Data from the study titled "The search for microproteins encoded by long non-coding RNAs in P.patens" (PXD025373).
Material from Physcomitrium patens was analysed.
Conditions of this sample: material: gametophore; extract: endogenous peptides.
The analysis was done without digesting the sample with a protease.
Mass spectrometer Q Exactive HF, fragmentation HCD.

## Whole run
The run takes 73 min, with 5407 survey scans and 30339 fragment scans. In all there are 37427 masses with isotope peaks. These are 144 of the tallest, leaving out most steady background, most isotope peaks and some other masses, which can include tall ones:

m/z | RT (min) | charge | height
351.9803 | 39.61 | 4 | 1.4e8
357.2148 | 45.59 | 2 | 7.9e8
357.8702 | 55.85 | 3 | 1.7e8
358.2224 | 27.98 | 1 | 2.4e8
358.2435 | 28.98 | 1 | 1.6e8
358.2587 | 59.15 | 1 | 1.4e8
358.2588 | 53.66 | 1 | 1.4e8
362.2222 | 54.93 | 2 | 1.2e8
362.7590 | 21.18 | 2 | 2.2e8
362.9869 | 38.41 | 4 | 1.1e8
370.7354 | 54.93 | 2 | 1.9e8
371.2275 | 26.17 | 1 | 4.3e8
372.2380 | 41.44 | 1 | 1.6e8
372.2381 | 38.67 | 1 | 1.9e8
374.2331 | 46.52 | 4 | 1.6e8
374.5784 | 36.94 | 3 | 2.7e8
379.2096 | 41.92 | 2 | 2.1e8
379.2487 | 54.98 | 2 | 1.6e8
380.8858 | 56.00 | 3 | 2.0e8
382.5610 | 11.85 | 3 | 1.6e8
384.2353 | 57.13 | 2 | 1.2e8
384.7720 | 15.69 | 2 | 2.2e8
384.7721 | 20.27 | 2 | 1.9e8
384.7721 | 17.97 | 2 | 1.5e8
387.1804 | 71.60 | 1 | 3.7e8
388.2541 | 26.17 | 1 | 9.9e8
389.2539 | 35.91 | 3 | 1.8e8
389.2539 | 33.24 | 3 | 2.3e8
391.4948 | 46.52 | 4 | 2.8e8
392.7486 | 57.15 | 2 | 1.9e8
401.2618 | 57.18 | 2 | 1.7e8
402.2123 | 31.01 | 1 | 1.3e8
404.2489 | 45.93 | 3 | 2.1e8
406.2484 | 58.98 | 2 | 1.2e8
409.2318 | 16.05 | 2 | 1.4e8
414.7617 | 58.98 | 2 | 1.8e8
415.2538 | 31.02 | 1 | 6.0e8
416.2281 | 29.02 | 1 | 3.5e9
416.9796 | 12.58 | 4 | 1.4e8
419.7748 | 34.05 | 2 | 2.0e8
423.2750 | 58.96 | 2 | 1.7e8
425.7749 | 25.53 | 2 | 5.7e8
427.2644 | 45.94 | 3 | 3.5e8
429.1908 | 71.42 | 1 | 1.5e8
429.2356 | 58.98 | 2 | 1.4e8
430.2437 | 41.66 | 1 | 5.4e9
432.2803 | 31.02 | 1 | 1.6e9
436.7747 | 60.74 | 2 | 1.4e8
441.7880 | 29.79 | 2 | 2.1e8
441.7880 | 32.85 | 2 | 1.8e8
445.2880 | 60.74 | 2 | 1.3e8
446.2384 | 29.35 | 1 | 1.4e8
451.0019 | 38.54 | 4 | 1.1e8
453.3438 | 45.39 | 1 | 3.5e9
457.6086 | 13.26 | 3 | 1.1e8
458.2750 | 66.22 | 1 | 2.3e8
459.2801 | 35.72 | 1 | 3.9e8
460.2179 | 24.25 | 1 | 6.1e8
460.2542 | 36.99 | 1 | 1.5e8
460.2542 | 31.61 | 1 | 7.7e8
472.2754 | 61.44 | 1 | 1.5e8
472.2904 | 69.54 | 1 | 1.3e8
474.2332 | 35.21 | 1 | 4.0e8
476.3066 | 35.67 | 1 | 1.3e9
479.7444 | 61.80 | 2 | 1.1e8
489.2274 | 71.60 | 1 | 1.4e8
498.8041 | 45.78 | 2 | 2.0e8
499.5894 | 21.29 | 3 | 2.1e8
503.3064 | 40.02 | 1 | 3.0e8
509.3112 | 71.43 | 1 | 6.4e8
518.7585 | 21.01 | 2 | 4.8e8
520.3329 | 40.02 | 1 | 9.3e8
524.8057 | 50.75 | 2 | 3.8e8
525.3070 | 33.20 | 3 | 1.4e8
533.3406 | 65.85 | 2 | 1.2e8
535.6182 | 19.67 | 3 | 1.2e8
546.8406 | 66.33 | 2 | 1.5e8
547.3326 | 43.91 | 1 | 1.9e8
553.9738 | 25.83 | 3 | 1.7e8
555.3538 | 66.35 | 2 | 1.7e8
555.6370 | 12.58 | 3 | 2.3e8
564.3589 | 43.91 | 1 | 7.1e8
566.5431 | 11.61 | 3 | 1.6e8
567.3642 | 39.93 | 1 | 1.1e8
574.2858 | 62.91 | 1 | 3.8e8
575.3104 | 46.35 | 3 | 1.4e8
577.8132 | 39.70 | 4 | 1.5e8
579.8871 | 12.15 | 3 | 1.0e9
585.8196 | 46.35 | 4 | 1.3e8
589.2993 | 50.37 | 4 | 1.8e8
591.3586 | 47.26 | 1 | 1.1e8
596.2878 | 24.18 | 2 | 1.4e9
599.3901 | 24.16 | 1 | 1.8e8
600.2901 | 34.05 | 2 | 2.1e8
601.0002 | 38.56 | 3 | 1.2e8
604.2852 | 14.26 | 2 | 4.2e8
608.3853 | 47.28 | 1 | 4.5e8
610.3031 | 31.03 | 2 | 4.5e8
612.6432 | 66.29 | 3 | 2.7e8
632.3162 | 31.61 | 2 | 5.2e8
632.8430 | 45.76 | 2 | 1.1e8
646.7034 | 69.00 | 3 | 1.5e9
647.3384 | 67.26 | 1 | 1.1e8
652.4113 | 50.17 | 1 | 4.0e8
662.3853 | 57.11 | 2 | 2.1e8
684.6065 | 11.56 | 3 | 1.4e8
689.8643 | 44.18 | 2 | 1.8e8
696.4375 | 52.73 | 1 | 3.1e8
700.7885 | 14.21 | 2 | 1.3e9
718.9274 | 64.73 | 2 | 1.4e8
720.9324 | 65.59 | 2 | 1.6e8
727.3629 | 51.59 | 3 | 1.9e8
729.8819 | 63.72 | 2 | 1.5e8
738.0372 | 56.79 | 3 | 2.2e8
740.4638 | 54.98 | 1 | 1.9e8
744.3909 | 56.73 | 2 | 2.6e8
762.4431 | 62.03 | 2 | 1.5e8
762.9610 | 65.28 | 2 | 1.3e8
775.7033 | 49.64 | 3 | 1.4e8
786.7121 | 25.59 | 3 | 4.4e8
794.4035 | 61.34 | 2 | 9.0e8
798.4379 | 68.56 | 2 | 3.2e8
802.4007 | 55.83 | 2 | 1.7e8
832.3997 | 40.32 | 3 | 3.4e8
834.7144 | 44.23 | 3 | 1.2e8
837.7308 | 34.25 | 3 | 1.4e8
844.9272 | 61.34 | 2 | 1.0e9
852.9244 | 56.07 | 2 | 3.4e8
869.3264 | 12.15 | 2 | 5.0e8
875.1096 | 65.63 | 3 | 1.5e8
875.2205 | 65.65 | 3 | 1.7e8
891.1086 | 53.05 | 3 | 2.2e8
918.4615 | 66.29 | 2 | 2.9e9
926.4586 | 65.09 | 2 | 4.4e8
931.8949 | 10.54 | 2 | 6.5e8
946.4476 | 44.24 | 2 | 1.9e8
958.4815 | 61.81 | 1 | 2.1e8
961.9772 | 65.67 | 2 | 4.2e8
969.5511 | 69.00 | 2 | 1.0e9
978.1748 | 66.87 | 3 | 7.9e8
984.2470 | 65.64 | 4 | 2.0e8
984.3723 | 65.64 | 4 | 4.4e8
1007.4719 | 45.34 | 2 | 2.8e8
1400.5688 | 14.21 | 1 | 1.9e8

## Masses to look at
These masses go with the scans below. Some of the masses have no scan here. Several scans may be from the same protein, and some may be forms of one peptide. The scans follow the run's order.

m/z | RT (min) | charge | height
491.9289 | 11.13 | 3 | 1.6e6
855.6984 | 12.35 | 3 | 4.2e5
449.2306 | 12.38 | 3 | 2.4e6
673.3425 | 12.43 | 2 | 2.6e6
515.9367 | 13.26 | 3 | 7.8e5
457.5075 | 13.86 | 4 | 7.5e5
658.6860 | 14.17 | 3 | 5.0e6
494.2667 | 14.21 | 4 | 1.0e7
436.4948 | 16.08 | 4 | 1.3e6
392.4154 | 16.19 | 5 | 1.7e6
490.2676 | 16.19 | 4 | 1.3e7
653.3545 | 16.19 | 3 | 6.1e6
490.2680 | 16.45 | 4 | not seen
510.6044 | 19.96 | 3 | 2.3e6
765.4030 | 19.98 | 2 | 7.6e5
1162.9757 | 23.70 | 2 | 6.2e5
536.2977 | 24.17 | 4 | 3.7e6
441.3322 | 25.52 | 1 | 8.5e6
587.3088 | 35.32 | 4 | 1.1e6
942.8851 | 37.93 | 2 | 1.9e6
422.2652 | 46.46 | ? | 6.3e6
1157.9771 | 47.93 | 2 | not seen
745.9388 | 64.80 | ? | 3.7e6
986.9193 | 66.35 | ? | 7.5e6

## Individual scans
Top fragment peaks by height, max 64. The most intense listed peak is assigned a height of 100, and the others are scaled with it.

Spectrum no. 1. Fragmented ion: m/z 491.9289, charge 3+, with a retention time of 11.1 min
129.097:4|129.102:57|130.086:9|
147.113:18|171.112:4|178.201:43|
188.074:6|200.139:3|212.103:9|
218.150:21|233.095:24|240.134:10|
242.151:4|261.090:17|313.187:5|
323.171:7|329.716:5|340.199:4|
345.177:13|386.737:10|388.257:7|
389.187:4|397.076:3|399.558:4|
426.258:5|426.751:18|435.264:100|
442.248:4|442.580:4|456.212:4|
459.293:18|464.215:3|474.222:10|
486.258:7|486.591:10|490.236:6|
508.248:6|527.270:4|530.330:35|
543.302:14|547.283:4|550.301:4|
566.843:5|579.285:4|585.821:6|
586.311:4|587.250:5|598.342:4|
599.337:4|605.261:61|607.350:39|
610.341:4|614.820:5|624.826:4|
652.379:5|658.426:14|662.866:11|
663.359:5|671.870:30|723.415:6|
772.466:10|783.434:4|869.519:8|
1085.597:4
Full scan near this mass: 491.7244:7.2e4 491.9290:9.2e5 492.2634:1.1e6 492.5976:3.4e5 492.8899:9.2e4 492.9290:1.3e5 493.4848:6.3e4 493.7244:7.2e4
Rank 1: MEKTDPNKAAAVAK (99%)
Identified fragments:
y9++	435.264
b5	605.261
y1-H2O	129.102
y12++	607.350
y6	530.330
y13++	671.870
a2	233.095
y2	218.150
y1	147.113
y5	459.293
y9-NH3++	426.751
b2	261.090
y7	658.426
y11++	543.302
internal KTD	345.177
y13-H2O++	662.866
precursor-NH3+++ isotope	486.591
internal EKTD	474.222
y8++	386.737
y8	772.466
y1-NH3	130.086
internal PN	212.103
y9	869.519
y4	388.257
precursor-NH3+++	486.258
b4	490.236
b9++	508.248
y7++	329.716
y13-NH3++	663.359
internal AAAV	313.187
b5-H2O	587.250
y11	1085.597
y12-H2O++	598.342
b11++	579.285
b3	389.187
internal AV	171.112
internal PNK	340.199
internal AAV	242.151
b8-NH3++	464.215
y2-H2O	200.139

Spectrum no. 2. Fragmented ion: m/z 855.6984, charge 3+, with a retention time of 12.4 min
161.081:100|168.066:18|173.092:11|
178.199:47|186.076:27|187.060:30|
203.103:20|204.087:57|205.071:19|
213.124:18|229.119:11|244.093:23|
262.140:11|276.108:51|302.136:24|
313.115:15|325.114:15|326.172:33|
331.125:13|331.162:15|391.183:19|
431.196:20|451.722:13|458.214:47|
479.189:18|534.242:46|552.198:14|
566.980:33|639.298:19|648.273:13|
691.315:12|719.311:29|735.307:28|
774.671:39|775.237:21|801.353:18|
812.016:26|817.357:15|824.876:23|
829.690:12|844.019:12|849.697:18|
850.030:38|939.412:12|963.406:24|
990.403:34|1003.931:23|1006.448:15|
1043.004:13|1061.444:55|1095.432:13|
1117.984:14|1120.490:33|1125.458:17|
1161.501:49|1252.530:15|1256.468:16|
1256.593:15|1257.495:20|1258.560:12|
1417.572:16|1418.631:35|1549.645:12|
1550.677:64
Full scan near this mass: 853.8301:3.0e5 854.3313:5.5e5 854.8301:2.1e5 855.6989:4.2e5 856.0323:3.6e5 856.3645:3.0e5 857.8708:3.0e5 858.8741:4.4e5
Rank 1: DQSIDENDKGEETSDESERRPE (90%)
Identified fragments:
y18++	1061.444
y20++	1161.501
y20+++	774.671
precursor-NH3+++	850.030
y14++	824.876
y17++	1003.931
b2	244.093
precursor-H2O+++	849.697
y21+++	817.357
b3-H2O	313.115
y19++	1117.984
b3	331.125
y7++	451.722
y16++	939.412

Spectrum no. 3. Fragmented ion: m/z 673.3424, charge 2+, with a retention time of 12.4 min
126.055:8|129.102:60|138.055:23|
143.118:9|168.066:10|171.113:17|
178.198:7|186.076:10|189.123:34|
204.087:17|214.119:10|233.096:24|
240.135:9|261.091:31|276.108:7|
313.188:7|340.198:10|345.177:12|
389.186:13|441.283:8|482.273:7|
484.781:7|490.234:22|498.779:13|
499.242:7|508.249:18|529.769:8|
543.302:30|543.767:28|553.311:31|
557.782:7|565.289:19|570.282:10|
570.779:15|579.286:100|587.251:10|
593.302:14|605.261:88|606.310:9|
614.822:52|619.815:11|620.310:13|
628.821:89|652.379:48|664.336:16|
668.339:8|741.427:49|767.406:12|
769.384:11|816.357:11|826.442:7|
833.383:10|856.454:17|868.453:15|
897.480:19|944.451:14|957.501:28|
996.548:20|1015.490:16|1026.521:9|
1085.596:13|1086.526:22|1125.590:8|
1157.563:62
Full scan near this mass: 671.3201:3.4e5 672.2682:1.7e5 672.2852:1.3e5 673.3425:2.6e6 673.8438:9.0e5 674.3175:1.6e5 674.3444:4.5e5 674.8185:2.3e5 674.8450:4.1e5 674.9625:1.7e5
Compared with scan 1, the neutral mass is about 128.09 Da lighter. The peaks in common include scan 1's b2, b3, b4, b5, b9++ and b11++. Moved by the same mass, divided by the ion's charge: scan 1's y9 to 741.427 (y8 here), y11 to 957.501 (y10 here), y12++ to 543.302 (y11++ here).
Rank 1: MEKTDPNKAAAVA (99%)
Identified fragments:
b11++	579.286
b12++	628.821
b5	605.261
b11	1157.563
y8	741.427
y2	189.123
b2	261.091
internal PNKAAA	553.311
y11++	543.302
y10	957.501
b10++	543.767
a2	233.096
b10	1086.526
b4	490.234
b9++	508.249
y2-H2O	171.113
y9	856.454
b9	1015.490
precursor-H2O++	664.336
b8	944.451
y11	1085.596
b3	389.186
b12-NH3++	620.310
internal KTD	345.177
b12-H2O++	619.815
b7	816.357
b5-H2O	587.251
internal AAA	214.119
b11-H2O++	570.282
internal PNK	340.198
internal PNKAA	482.273
b9-H2O++	499.242
y4-H2O	313.188

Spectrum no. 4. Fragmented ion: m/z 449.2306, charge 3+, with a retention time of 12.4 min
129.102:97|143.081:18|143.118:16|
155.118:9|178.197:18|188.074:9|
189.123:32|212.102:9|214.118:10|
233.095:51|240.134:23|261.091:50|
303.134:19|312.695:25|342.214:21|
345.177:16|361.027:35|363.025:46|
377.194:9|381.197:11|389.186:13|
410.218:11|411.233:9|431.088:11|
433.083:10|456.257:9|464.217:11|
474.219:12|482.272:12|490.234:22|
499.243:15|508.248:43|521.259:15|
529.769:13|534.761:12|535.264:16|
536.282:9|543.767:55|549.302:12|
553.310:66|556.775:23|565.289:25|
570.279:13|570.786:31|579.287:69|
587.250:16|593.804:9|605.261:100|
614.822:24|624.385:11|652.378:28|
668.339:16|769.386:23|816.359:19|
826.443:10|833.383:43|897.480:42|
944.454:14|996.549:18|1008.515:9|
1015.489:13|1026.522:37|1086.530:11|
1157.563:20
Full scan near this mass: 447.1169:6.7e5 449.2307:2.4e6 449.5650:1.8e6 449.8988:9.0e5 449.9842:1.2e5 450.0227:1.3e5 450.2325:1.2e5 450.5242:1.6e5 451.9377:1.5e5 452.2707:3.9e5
Same neutral mass as scan 3, in a different charge state and at about the same time. Recurring here: scan 3's b8, b9, b9++, b10, b10++, b11, b11++ and y2.
Rank 1: MEKTDPNKAAAVA (99%)
Identified fragments:
b5	605.261
b11++	579.287
internal PNKAAA	553.310
b10++	543.767
a2	233.095
b2	261.091
b9++	508.248
y2	189.123
b4	490.234
internal KAAA	342.214
b11	1157.563
b7	816.359
b5++	303.134
b5-H2O	587.250
internal KTD	345.177
b9-H2O++	499.243
b8	944.454
b3	389.186
b11-H2O++	570.279
b9	1015.489
internal EKTD	474.219
internal PNKAA	482.272
b10-H2O++	534.761
b8-NH3++	464.217
b10	1086.530
internal AAA	214.118
internal PNKA	411.233

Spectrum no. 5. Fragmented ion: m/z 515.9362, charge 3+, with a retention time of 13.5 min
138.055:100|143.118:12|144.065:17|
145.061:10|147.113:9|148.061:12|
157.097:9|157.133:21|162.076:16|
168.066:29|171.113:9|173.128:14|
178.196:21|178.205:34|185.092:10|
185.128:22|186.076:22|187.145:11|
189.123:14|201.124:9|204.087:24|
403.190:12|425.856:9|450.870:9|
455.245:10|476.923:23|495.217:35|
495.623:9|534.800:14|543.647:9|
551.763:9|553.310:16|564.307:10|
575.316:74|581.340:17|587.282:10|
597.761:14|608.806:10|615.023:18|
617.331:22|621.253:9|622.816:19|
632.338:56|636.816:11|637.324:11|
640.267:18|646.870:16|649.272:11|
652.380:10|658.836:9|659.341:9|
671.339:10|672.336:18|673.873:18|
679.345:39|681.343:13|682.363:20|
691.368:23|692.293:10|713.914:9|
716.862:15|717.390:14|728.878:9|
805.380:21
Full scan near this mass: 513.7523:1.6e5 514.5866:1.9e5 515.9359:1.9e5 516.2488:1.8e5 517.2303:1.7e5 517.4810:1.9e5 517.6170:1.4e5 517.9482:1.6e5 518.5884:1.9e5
Relative to scan 3, this peptide measures about 200.12 Da heavier. Recurring here: that scan's y2. Shifted by that mass, divided by the ion's charge: that scan's b5 to 805.380 (b7 here), b11++ to 679.345 (b13++ here), b12++ to 728.878 (b14++ here).
Rank 1: LAM[Oxidation]EKTDPNKAAAVA (90%)
Identified fragments:
b13++	679.345
b2	185.128
a2	157.133
b7	805.380
b6-H2O	672.336
y14++	716.862
y2	189.123
y13++	681.343
b7++	403.190
y2-H2O	171.113
b14++	728.878

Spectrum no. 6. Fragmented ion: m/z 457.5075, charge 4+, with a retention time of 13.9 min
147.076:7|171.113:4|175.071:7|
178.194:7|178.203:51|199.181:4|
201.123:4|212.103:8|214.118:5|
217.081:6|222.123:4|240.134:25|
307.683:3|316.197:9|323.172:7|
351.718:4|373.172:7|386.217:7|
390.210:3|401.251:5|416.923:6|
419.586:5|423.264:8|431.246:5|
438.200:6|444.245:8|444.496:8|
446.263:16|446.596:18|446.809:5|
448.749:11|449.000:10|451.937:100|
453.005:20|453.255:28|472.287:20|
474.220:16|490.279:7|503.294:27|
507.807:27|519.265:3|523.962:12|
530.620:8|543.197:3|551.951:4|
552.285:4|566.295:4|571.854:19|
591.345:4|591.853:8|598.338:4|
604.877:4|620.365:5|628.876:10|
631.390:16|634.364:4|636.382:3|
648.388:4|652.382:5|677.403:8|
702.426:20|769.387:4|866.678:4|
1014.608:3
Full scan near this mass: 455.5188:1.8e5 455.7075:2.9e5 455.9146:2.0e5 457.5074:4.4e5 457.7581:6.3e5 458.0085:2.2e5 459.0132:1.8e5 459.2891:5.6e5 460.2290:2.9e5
Rank 1: EKTDPNKAAAVAKLRQS (99%)
Identified fragments:
y13+++	451.937
precursor-NH3++++	453.255
y10++	507.807
y4	503.294
b2-H2O	240.134
y6	702.426
y9++	472.287
precursor-H2O++++	453.005
y11++	571.854
y5	631.390
b4	474.220
y15+++	523.962
y12++	628.876
y5++	316.197
internal PN	212.103
y13++	677.403
y14+++	490.279
y2-NH3	217.081
y12-NH3++	620.365
internal AAA	214.118
y7++	401.251
y12+++	419.586
y6++	351.718
internal AV	171.113
y3	390.210
y5-NH3++	307.683
y10	1014.608

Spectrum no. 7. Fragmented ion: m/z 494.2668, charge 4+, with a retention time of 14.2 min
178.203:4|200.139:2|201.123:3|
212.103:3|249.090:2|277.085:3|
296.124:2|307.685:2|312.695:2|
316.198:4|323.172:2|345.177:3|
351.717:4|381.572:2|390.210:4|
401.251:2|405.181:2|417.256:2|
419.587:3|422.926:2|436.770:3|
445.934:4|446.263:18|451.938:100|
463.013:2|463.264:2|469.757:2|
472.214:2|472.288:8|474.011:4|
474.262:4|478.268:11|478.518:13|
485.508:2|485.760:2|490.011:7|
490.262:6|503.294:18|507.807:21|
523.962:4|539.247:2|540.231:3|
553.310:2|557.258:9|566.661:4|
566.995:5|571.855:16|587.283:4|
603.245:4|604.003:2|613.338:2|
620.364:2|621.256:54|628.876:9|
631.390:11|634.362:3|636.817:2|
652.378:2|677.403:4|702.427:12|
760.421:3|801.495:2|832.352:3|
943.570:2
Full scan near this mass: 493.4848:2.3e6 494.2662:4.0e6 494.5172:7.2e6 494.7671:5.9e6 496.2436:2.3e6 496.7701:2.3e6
Relative to scan 6, the neutral mass is about 147.04 Da heavier. Recurring here: that scan's y9++, y10++, y11++, y12++, y12+++, y13++, y13+++ and y15+++. Shifted by that mass: that scan's b4 to 621.256 (b5 here).
Rank 1: M[Oxidation]EKTDPNKAAAVAKLRQS (99%)
Identified fragments:
y13+++	451.938
b5	621.256
y10++	507.807
y4	503.294
y11++	571.855
precursor-CH4SO++++ isotope	478.518
y6	702.427
y5	631.390
precursor-CH4SO++++	478.268
b5-CH4SO	557.258
y12++	628.876
y9++	472.288
precursor-NH3++++	490.011
precursor-NH3++++ isotope	490.262
y16+++ isotope	566.995
b11++	587.283
y3	390.210
y6++	351.717
y5++	316.198
y15+++	523.962
y16+++	566.661
b5-H2O	603.245
y13++	677.403
internal KTD	345.177
internal PN	212.103
y12+++	419.587
y8++	436.770
b7	832.352
b2	277.085
y7	801.495
b3	405.181
y11+++	381.572
y12-NH3++	620.364
b12++	636.817
y9	943.570
y7++	401.251
a2	249.090
b8-NH3++	472.214
y5-NH3++	307.685
internal KA	200.139
internal PNKAAA	553.310

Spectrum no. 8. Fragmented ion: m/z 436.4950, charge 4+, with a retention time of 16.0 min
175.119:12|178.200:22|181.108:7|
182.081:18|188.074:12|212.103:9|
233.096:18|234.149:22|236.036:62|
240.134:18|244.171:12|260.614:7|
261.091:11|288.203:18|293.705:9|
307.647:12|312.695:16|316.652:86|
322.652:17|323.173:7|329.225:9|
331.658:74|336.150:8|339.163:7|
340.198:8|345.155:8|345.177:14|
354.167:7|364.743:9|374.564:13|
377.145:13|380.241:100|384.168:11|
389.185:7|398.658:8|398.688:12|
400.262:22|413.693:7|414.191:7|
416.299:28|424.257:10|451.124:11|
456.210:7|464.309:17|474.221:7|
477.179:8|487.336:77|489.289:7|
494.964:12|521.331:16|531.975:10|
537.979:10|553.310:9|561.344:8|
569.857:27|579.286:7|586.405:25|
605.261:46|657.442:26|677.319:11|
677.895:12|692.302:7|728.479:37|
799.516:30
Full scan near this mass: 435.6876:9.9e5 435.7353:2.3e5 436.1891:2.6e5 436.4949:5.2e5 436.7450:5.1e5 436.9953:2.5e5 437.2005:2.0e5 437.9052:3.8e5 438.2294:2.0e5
Compared with scan 1, this peptide measures about 269.19 Da heavier. The peaks in common include that scan's b2, b3, b5 and b11++. Moved by the same mass: scan 1's y1 to 416.299 (y3 here), y2 to 487.336 (y4 here), y4 to 657.442 (y6 here), y5 to 728.479 (y7 here), y6 to 799.516 (y8 here).
Rank 1: MEKTDPNKAAAVAKLR (99%)
Identified fragments:
y11+++	380.241
y4	487.336
b5	605.261
y7	728.479
y8	799.516
y3	416.299
y11++	569.857
y6	657.442
y5	586.405
y8++	400.262
a2	233.096
y2	288.203
y9++	464.309
y10++	521.331
internal KTD	345.177
y1	175.119
y4++	244.171
y13++	677.895
y14+++	494.964
b2	261.091
y15+++	537.979
internal PNKAAA	553.310
y7++	364.743
internal PN	212.103
y5++	293.705
y6++	329.225
y11-NH3++	561.344
internal PNK	340.198
b3	389.185
internal EKTD	474.221
b11++	579.286

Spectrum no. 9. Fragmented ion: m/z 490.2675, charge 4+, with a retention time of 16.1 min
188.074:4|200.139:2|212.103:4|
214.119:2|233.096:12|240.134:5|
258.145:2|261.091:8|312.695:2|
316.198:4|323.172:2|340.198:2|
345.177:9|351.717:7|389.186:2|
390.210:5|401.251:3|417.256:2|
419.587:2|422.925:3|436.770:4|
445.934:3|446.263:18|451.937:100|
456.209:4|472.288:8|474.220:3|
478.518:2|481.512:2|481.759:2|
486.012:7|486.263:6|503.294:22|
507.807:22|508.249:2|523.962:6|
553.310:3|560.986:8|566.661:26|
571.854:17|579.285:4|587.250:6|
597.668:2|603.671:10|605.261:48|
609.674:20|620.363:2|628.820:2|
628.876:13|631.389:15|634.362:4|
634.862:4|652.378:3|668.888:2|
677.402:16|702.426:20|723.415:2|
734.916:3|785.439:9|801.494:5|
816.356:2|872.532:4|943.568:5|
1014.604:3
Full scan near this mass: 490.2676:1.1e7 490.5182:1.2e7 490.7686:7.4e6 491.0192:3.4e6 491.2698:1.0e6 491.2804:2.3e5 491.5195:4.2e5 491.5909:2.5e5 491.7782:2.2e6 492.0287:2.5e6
Relative to scan 7, the neutral mass is about 16.00 Da lighter. Recurring here: scan 7's y10++, y11++, y12++, y12+++, y13++, y13+++, y15+++ and y16+++. Moved by the same mass, divided by the ion's charge: scan 7's b2 to 261.091, b3 to 389.186, b5 to 605.261, b7 to 816.356, b11++ to 579.285.
Rank 1: MEKTDPNKAAAVAKLRQS (99%)
Identified fragments:
y13+++	451.937
b5	605.261
y16+++	566.661
y4	503.294
y10++	507.807
y6	702.426
y17+++	609.674
y11++	571.854
y13++	677.402
y5	631.389
y12++	628.876
a2	233.096
y15++	785.439
internal KTD	345.177
b2	261.091
y9++	472.288
y6++	351.717
precursor-NH3++++	486.012
y15+++	523.962
b5-H2O	587.250
y4-NH3	486.263
internal EK-H2O	240.134
y7	801.494
y3	390.210
y9	943.568
internal PN	212.103
b11++	579.285
y8	872.532
y5++	316.198
y8++	436.770
internal EKTD	474.220
y14++	734.916
y7++	401.251
internal PNKAAA	553.310
y10	1014.604
b3	389.186
y12-NH3++	620.363
b7	816.356
internal PNK	340.198
internal KA	200.139
b12++	628.820
internal AAA	214.119
y12+++	419.587
internal EK	258.145
b9++	508.249
y13-NH3++	668.888

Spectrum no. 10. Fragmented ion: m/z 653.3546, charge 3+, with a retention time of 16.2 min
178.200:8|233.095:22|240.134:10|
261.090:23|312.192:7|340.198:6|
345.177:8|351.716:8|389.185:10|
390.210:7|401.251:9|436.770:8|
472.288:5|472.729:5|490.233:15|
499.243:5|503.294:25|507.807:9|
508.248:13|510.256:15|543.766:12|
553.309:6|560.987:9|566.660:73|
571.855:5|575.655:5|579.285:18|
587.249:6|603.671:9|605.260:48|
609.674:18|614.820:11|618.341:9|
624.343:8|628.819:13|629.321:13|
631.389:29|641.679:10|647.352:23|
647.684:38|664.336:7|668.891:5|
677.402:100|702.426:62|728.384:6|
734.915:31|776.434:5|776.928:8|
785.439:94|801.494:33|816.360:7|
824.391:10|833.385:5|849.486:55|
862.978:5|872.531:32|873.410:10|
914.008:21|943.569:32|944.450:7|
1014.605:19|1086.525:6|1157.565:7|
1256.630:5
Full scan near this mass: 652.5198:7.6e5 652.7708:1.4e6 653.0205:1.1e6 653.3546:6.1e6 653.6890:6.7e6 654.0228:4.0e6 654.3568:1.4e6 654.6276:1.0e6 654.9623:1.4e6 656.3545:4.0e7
The same neutral mass as scan 9, in a different charge state and at about the same time. Recurring here: scan 9's y10, y10++, y11++, y13++, y14++, y15++, y16+++ and y17+++.
Rank 1: MEKTDPNKAAAVAKLRQS (99%)
Identified fragments:
y13++	677.402
y15++	785.439
y16+++	566.660
y6	702.426
y16++	849.486
b5	605.260
precursor-NH3+++	647.684
y7	801.494
y9	943.569
y8	872.531
y14++	734.915
y5	631.389
y4	503.294
precursor-H2O+++	647.352
b2	261.090
a2	233.095
y17++	914.008
y10	1014.605
b11++	579.285
y17+++	609.674
b4	490.233
b12++ isotope	629.321
b9++	508.248
b12++	628.819
b10++	543.766
b3	389.185
y7++	401.251
y10++	507.807
internal KTD	345.177
y8++	436.770
y15-NH3++	776.928
y6++	351.716
b13++	664.336
b7	816.360
b11	1157.565
y3	390.210
b8	944.450
internal PNKAAA	553.309
internal PNK	340.198
b14++	728.384
b5-H2O	587.249
b10	1086.525
b9-H2O++	499.243
y9++	472.288
y15-H2O++	776.434
b16++	862.978
y11++	571.855
b12	1256.630
b8++	472.729
y13-NH3++	668.891

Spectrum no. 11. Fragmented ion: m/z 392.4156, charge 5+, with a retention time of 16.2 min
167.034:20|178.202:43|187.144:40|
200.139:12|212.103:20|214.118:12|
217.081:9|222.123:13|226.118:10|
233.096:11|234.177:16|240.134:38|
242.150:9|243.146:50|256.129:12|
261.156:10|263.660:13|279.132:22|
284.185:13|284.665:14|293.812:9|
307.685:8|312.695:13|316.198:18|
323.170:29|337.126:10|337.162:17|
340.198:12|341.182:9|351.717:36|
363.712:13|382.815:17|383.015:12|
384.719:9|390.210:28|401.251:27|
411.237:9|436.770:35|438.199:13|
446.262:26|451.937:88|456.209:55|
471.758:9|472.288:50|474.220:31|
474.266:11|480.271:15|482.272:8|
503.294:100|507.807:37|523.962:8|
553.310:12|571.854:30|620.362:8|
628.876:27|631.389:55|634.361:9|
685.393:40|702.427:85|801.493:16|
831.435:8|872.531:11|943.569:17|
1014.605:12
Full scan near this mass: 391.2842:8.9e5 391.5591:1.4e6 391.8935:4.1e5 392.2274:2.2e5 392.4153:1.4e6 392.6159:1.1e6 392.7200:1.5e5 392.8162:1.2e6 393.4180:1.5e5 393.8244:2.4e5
Same neutral mass as scan 10, in a different charge state and at about the same time. The peaks in common include scan 10's y7++, y8, y8++, y9, y9++, y10, y10++ and y11++.
Rank 1: MEKTDPNKAAAVAKLRQS (99%)
Identified fragments:
y4	503.294
y13+++	451.937
y6	702.427
y5	631.389
y4-H2O++	243.146
y9++	472.288
y6-NH3	685.393
y10++	507.807
y6++	351.717
y8++	436.770
internal EKTD	474.220
y11++	571.854
y3	390.210
y7++	401.251
y12++	628.876
internal PN	212.103
y5++	316.198
y9	943.569
y7	801.493
internal PNKAAA	553.310
internal KA	200.139
internal AAA	214.118
y10	1014.605
internal PNK	340.198
a2	233.096
y8	872.531
y2-NH3	217.081
internal PNKA	411.237
internal AAV	242.150
y12-NH3++	620.362
y5-NH3++	307.685
internal PNKAA	482.272
y15+++	523.962

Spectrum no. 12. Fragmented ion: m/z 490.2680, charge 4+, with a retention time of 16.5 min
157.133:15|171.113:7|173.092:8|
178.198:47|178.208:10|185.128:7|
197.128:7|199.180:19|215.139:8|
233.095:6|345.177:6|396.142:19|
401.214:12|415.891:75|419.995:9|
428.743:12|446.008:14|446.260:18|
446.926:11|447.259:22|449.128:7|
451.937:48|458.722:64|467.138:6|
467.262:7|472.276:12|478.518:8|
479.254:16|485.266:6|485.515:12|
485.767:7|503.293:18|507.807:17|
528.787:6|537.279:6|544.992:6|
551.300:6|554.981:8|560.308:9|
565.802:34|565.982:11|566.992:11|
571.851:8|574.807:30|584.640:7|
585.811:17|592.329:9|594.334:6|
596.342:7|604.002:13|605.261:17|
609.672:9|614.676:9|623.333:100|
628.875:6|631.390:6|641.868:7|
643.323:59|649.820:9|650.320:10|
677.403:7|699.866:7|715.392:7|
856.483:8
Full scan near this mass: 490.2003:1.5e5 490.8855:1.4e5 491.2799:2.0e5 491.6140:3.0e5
The same neutral mass as scan 10, in a different charge state and at about the same time. The peaks in common include scan 10's b5, y4, y5, y10++, y11++, y13++ and y17+++.
Rank 1: MEKTDPNKAAAVAKLRQS (90%)
Identified fragments:
y13+++	451.937
y4	503.293
y10++	507.807
b5	605.261
y17+++	609.672
y11++	571.851
precursor-H2O++++	485.767
y13++	677.403
a2	233.095
y5	631.390
y12++	628.875

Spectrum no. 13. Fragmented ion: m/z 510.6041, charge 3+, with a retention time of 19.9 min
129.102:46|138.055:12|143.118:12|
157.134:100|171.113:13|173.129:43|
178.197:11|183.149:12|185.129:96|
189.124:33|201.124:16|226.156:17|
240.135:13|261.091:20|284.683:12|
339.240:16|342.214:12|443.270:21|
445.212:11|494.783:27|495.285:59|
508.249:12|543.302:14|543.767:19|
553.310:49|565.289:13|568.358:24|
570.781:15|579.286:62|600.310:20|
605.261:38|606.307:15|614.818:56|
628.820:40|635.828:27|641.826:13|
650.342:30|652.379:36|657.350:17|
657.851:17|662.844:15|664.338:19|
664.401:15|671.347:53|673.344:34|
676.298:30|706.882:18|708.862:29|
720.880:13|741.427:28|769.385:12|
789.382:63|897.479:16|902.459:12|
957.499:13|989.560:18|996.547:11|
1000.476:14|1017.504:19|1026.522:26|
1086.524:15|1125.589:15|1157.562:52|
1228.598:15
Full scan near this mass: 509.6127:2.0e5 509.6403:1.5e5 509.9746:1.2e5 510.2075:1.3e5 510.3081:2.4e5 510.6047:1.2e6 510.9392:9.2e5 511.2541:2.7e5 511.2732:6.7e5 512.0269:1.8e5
Against scan 5, the neutral mass is about 16.00 Da lighter. Recurring here: that scan's b2 and y2. Shifted by that mass, divided by the ion's charge: that scan's b7 to 789.382, b13++ to 671.347, b14++ to 720.880, y13++ to 673.344, y14++ to 708.862.
Rank 1: LAMEKTDPNKAAAVA (99%)
Identified fragments:
a2	157.134
b2	185.129
b7	789.382
b13++	671.347
internal PNKAAA	553.310
y13++	673.344
y2	189.124
y14++	708.862
y8	741.427
b12++	635.828
b11++	600.310
y13-H2O++	664.338
y11++	543.302
b9	1000.476
b14++	720.880
y2-H2O	171.113
y10	957.499
internal KAAA	342.214
b4	445.212

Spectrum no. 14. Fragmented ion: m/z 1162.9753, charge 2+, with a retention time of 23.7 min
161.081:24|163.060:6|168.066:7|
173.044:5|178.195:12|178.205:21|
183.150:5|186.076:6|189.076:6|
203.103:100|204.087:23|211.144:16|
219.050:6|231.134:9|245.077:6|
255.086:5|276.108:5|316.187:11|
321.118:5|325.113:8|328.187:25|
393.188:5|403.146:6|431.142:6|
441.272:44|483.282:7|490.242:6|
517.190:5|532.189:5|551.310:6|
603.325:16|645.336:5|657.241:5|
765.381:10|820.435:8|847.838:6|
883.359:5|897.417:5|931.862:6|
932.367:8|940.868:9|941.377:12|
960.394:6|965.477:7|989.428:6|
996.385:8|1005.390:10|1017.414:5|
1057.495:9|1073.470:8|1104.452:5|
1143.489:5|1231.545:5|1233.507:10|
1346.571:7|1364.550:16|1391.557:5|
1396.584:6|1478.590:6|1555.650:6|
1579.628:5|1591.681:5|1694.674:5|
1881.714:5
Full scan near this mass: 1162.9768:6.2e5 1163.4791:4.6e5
Rank 1: DATDESSADGTKGESQDADELPS (90%)
Identified fragments:
y2	203.103
b14	1364.550
b19++ isotope	941.377
y3	316.187
b20++	1005.390
b19++	940.868
b20-H2O++	996.385
b19-NH3++	932.367
b19-H2O++	931.862
internal DADE	431.142
b17++	847.838
b4	403.146
b16	1579.628
b5	532.189
b18++	883.359
b17	1694.674

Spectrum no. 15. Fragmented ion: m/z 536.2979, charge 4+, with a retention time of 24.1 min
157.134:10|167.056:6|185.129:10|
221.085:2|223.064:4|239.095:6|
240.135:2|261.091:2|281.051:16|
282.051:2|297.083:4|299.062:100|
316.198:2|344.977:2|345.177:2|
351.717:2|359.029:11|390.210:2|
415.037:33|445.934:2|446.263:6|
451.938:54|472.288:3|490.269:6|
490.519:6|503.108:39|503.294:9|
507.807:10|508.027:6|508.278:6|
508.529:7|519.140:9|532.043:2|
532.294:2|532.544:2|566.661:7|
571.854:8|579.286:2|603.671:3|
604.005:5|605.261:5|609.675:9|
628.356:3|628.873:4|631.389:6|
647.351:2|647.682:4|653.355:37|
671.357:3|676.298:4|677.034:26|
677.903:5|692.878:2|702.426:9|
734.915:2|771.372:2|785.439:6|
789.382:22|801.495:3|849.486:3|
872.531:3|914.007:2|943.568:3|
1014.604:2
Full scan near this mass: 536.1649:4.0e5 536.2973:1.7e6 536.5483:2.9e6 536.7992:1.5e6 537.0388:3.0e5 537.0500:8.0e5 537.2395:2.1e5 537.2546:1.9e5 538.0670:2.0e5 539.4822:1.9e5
Compared with scan 12, this peptide measures about 184.12 Da heavier. The peaks in common include scan 12's y4, y5, y10++, y11++, y12++, y13+++ and y17+++. Moved by the same mass: scan 12's b5 to 789.382 (b7 here).
Rank 1: LAMEKTDPNKAAAVAKLRQS (99%)
Identified fragments:
y13+++	451.938
y18+++	653.355
y19+++	677.034
b7	789.382
a2	157.134
y10++	507.807
b2	185.129
y17+++	609.675
y4	503.294
y6	702.426
y11++	571.854
y16+++	566.661
y19++++ 2nd isotope	508.529
y19++++	508.027
y15++	785.439
y5	631.389
y18++++ isotope	490.519
y19++++ isotope	508.278
y18++++	490.269
y12++	628.873
y9	943.568
y8	872.531
y9++	472.288
y7	801.495
y16++	849.486
y5++	316.198
precursor-NH3++++ 2nd isotope	532.544
precursor-NH3++++ isotope	532.294
y6++	351.717
b7-H2O	771.372
y14++	734.915
internal ME	261.091
y3	390.210
y10	1014.604
internal KTD	345.177
precursor-NH3++++	532.043
y17++	914.007

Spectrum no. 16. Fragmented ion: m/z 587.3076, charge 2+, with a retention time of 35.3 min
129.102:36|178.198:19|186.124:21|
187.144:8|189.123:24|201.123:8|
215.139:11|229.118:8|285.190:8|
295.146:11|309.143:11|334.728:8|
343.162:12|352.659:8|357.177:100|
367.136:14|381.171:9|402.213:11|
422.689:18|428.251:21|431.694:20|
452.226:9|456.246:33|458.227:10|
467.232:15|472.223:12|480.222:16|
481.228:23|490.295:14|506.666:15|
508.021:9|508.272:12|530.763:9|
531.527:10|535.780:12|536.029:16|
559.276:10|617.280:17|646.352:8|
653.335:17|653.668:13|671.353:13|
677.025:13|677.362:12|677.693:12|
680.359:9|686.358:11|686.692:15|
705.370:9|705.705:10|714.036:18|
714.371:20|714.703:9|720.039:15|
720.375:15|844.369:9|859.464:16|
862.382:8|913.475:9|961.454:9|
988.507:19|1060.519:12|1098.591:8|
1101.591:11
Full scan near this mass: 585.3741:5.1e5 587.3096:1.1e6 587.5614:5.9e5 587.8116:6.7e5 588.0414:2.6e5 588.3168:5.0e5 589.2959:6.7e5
Rank 1: unknown

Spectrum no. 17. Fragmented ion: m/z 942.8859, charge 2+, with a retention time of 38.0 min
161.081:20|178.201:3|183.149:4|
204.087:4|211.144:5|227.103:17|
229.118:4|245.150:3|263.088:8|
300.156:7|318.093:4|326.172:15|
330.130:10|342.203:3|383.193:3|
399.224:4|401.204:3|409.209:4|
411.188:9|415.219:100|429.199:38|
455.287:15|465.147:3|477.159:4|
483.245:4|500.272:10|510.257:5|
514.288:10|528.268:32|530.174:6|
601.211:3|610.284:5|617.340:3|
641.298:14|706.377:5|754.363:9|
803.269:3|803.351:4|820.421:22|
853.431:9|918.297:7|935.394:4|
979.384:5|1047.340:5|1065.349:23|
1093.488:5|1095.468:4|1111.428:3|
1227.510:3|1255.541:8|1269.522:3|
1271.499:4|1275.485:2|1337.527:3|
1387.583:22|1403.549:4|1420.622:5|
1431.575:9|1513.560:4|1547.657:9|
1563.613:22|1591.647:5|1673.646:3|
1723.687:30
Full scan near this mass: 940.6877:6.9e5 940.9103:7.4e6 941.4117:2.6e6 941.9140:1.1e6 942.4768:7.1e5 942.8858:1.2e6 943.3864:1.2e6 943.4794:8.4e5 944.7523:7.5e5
Rank 1: NPPVDSPLPDSDDASDDE (90%)
Identified fragments:
y10	1065.349
b8	820.421
y2	263.088
y10-H2O	1047.340
b6	610.284
b14	1420.622
y4	465.147
y12	1275.485

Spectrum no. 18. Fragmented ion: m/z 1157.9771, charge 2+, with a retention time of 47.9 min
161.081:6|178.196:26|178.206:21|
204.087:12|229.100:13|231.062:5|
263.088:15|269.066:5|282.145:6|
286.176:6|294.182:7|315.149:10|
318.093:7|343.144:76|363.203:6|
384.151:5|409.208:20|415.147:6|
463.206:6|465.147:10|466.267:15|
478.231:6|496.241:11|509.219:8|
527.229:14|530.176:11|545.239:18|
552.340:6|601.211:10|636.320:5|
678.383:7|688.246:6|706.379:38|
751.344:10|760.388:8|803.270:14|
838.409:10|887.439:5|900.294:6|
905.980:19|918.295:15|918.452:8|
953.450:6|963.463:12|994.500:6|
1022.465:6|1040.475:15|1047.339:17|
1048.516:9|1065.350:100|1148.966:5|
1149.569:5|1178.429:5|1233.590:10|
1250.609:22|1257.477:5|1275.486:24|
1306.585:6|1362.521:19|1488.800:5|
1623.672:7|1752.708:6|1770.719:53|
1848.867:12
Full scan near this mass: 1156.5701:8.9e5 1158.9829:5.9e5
Compared with scan 17, this peptide measures about 430.18 Da heavier. The peaks in common include scan 17's y2, y4, y10 and y12. Shifted by that mass: that scan's b6 to 1040.475 (b10 here), b8 to 1250.609 (b12 here).
Rank 1: TTPMNPPVDSPLPDSDDASDDE (90%)
Identified fragments:
y10	1065.350
internal PMN	343.144
y17	1770.719
y12	1275.486
b12	1250.609
internal PPVD	409.208
y13	1362.521
b5	545.239
y10-H2O	1047.339
y2	263.088
b10	1040.475
b5-H2O	527.229
internal PM	229.100
internal PDSDD	530.176
internal PPVDS	496.241
b12-NH3	1233.590
y4	465.147
b8	838.409
internal PDSDDA	601.211
internal DSD	318.093
internal PPV	294.182
y17-H2O	1752.708
b9	953.450
b3-H2O	282.145
internal PDSD	415.147
b10-H2O	1022.465
internal PMNPPV	636.320
y11	1178.429
internal DD	231.062
y12-H2O	1257.477
precursor-H2O++	1148.966

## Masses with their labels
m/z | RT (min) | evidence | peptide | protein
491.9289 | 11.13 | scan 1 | MEKTDPNKAAAVAK | Uncharacterized protein (A0A2K1K4M2)
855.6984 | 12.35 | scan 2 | DQSIDENDKGEETSDESERRPE | Methyltransferase (A0A2K1IHV5)
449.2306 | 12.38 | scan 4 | MEKTDPNKAAAVA | Uncharacterized protein (A0A2K1K4M2)
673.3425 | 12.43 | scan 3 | MEKTDPNKAAAVA | Uncharacterized protein (A0A2K1K4M2)
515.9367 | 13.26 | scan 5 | LAM[Oxidation]EKTDPNKAAAVA | Uncharacterized protein (A0A2K1K4M2)
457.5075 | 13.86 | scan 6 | EKTDPNKAAAVAKLRQS | Uncharacterized protein (A0A2K1K4M2)
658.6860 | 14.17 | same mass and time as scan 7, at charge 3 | M[Oxidation]EKTDPNKAAAVAKLRQS | Uncharacterized protein (A0A2K1K4M2)
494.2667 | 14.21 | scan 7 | M[Oxidation]EKTDPNKAAAVAKLRQS | Uncharacterized protein (A0A2K1K4M2)
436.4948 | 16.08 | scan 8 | MEKTDPNKAAAVAKLR | Uncharacterized protein (A0A2K1K4M2)
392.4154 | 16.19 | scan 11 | MEKTDPNKAAAVAKLRQS | Uncharacterized protein (A0A2K1K4M2)
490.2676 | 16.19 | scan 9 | MEKTDPNKAAAVAKLRQS | Uncharacterized protein (A0A2K1K4M2)
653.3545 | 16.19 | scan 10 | MEKTDPNKAAAVAKLRQS | Uncharacterized protein (A0A2K1K4M2)
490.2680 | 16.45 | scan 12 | MEKTDPNKAAAVAKLRQS | Uncharacterized protein (A0A2K1K4M2)
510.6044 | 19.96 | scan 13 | LAMEKTDPNKAAAVA | Uncharacterized protein (A0A2K1K4M2)
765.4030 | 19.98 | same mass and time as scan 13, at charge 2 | LAMEKTDPNKAAAVA | Uncharacterized protein (A0A2K1K4M2)
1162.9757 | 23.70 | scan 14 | DATDESSADGTKGESQDADELPS | Methyltransferase (A0A2K1IHV5)
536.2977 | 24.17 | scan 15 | LAMEKTDPNKAAAVAKLRQS | Uncharacterized protein (A0A2K1K4M2)
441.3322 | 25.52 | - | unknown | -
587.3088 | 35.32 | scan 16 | unknown | -
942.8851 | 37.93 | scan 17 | NPPVDSPLPDSDDASDDE | GTP diphosphokinase (A0A2K1J878)
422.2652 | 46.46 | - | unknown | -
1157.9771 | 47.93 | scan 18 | TTPMNPPVDSPLPDSDDASDDE | GTP diphosphokinase (A0A2K1J878)
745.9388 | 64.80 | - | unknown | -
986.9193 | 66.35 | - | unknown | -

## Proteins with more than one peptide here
- Scans 1, 3, 4, 5, 6, 7, 8, 9, 10, 11, 12, 13 and 15: 7 peptides of Uncharacterized protein (LOC112286755, A0A2K1K4M2). These scans cover residues 102-121 of its 187 residues.
- Scans 2 and 14: 2 peptides of Methyltransferase (LOC112275928, A0A2K1IHV5). These scans cover residues 87-108 and 191-213 of its 835 residues.
- Scans 17 and 18: 2 peptides of GTP diphosphokinase (LOC112293632, A0A2K1J878). These scans cover residues 624-645 of its 935 residues.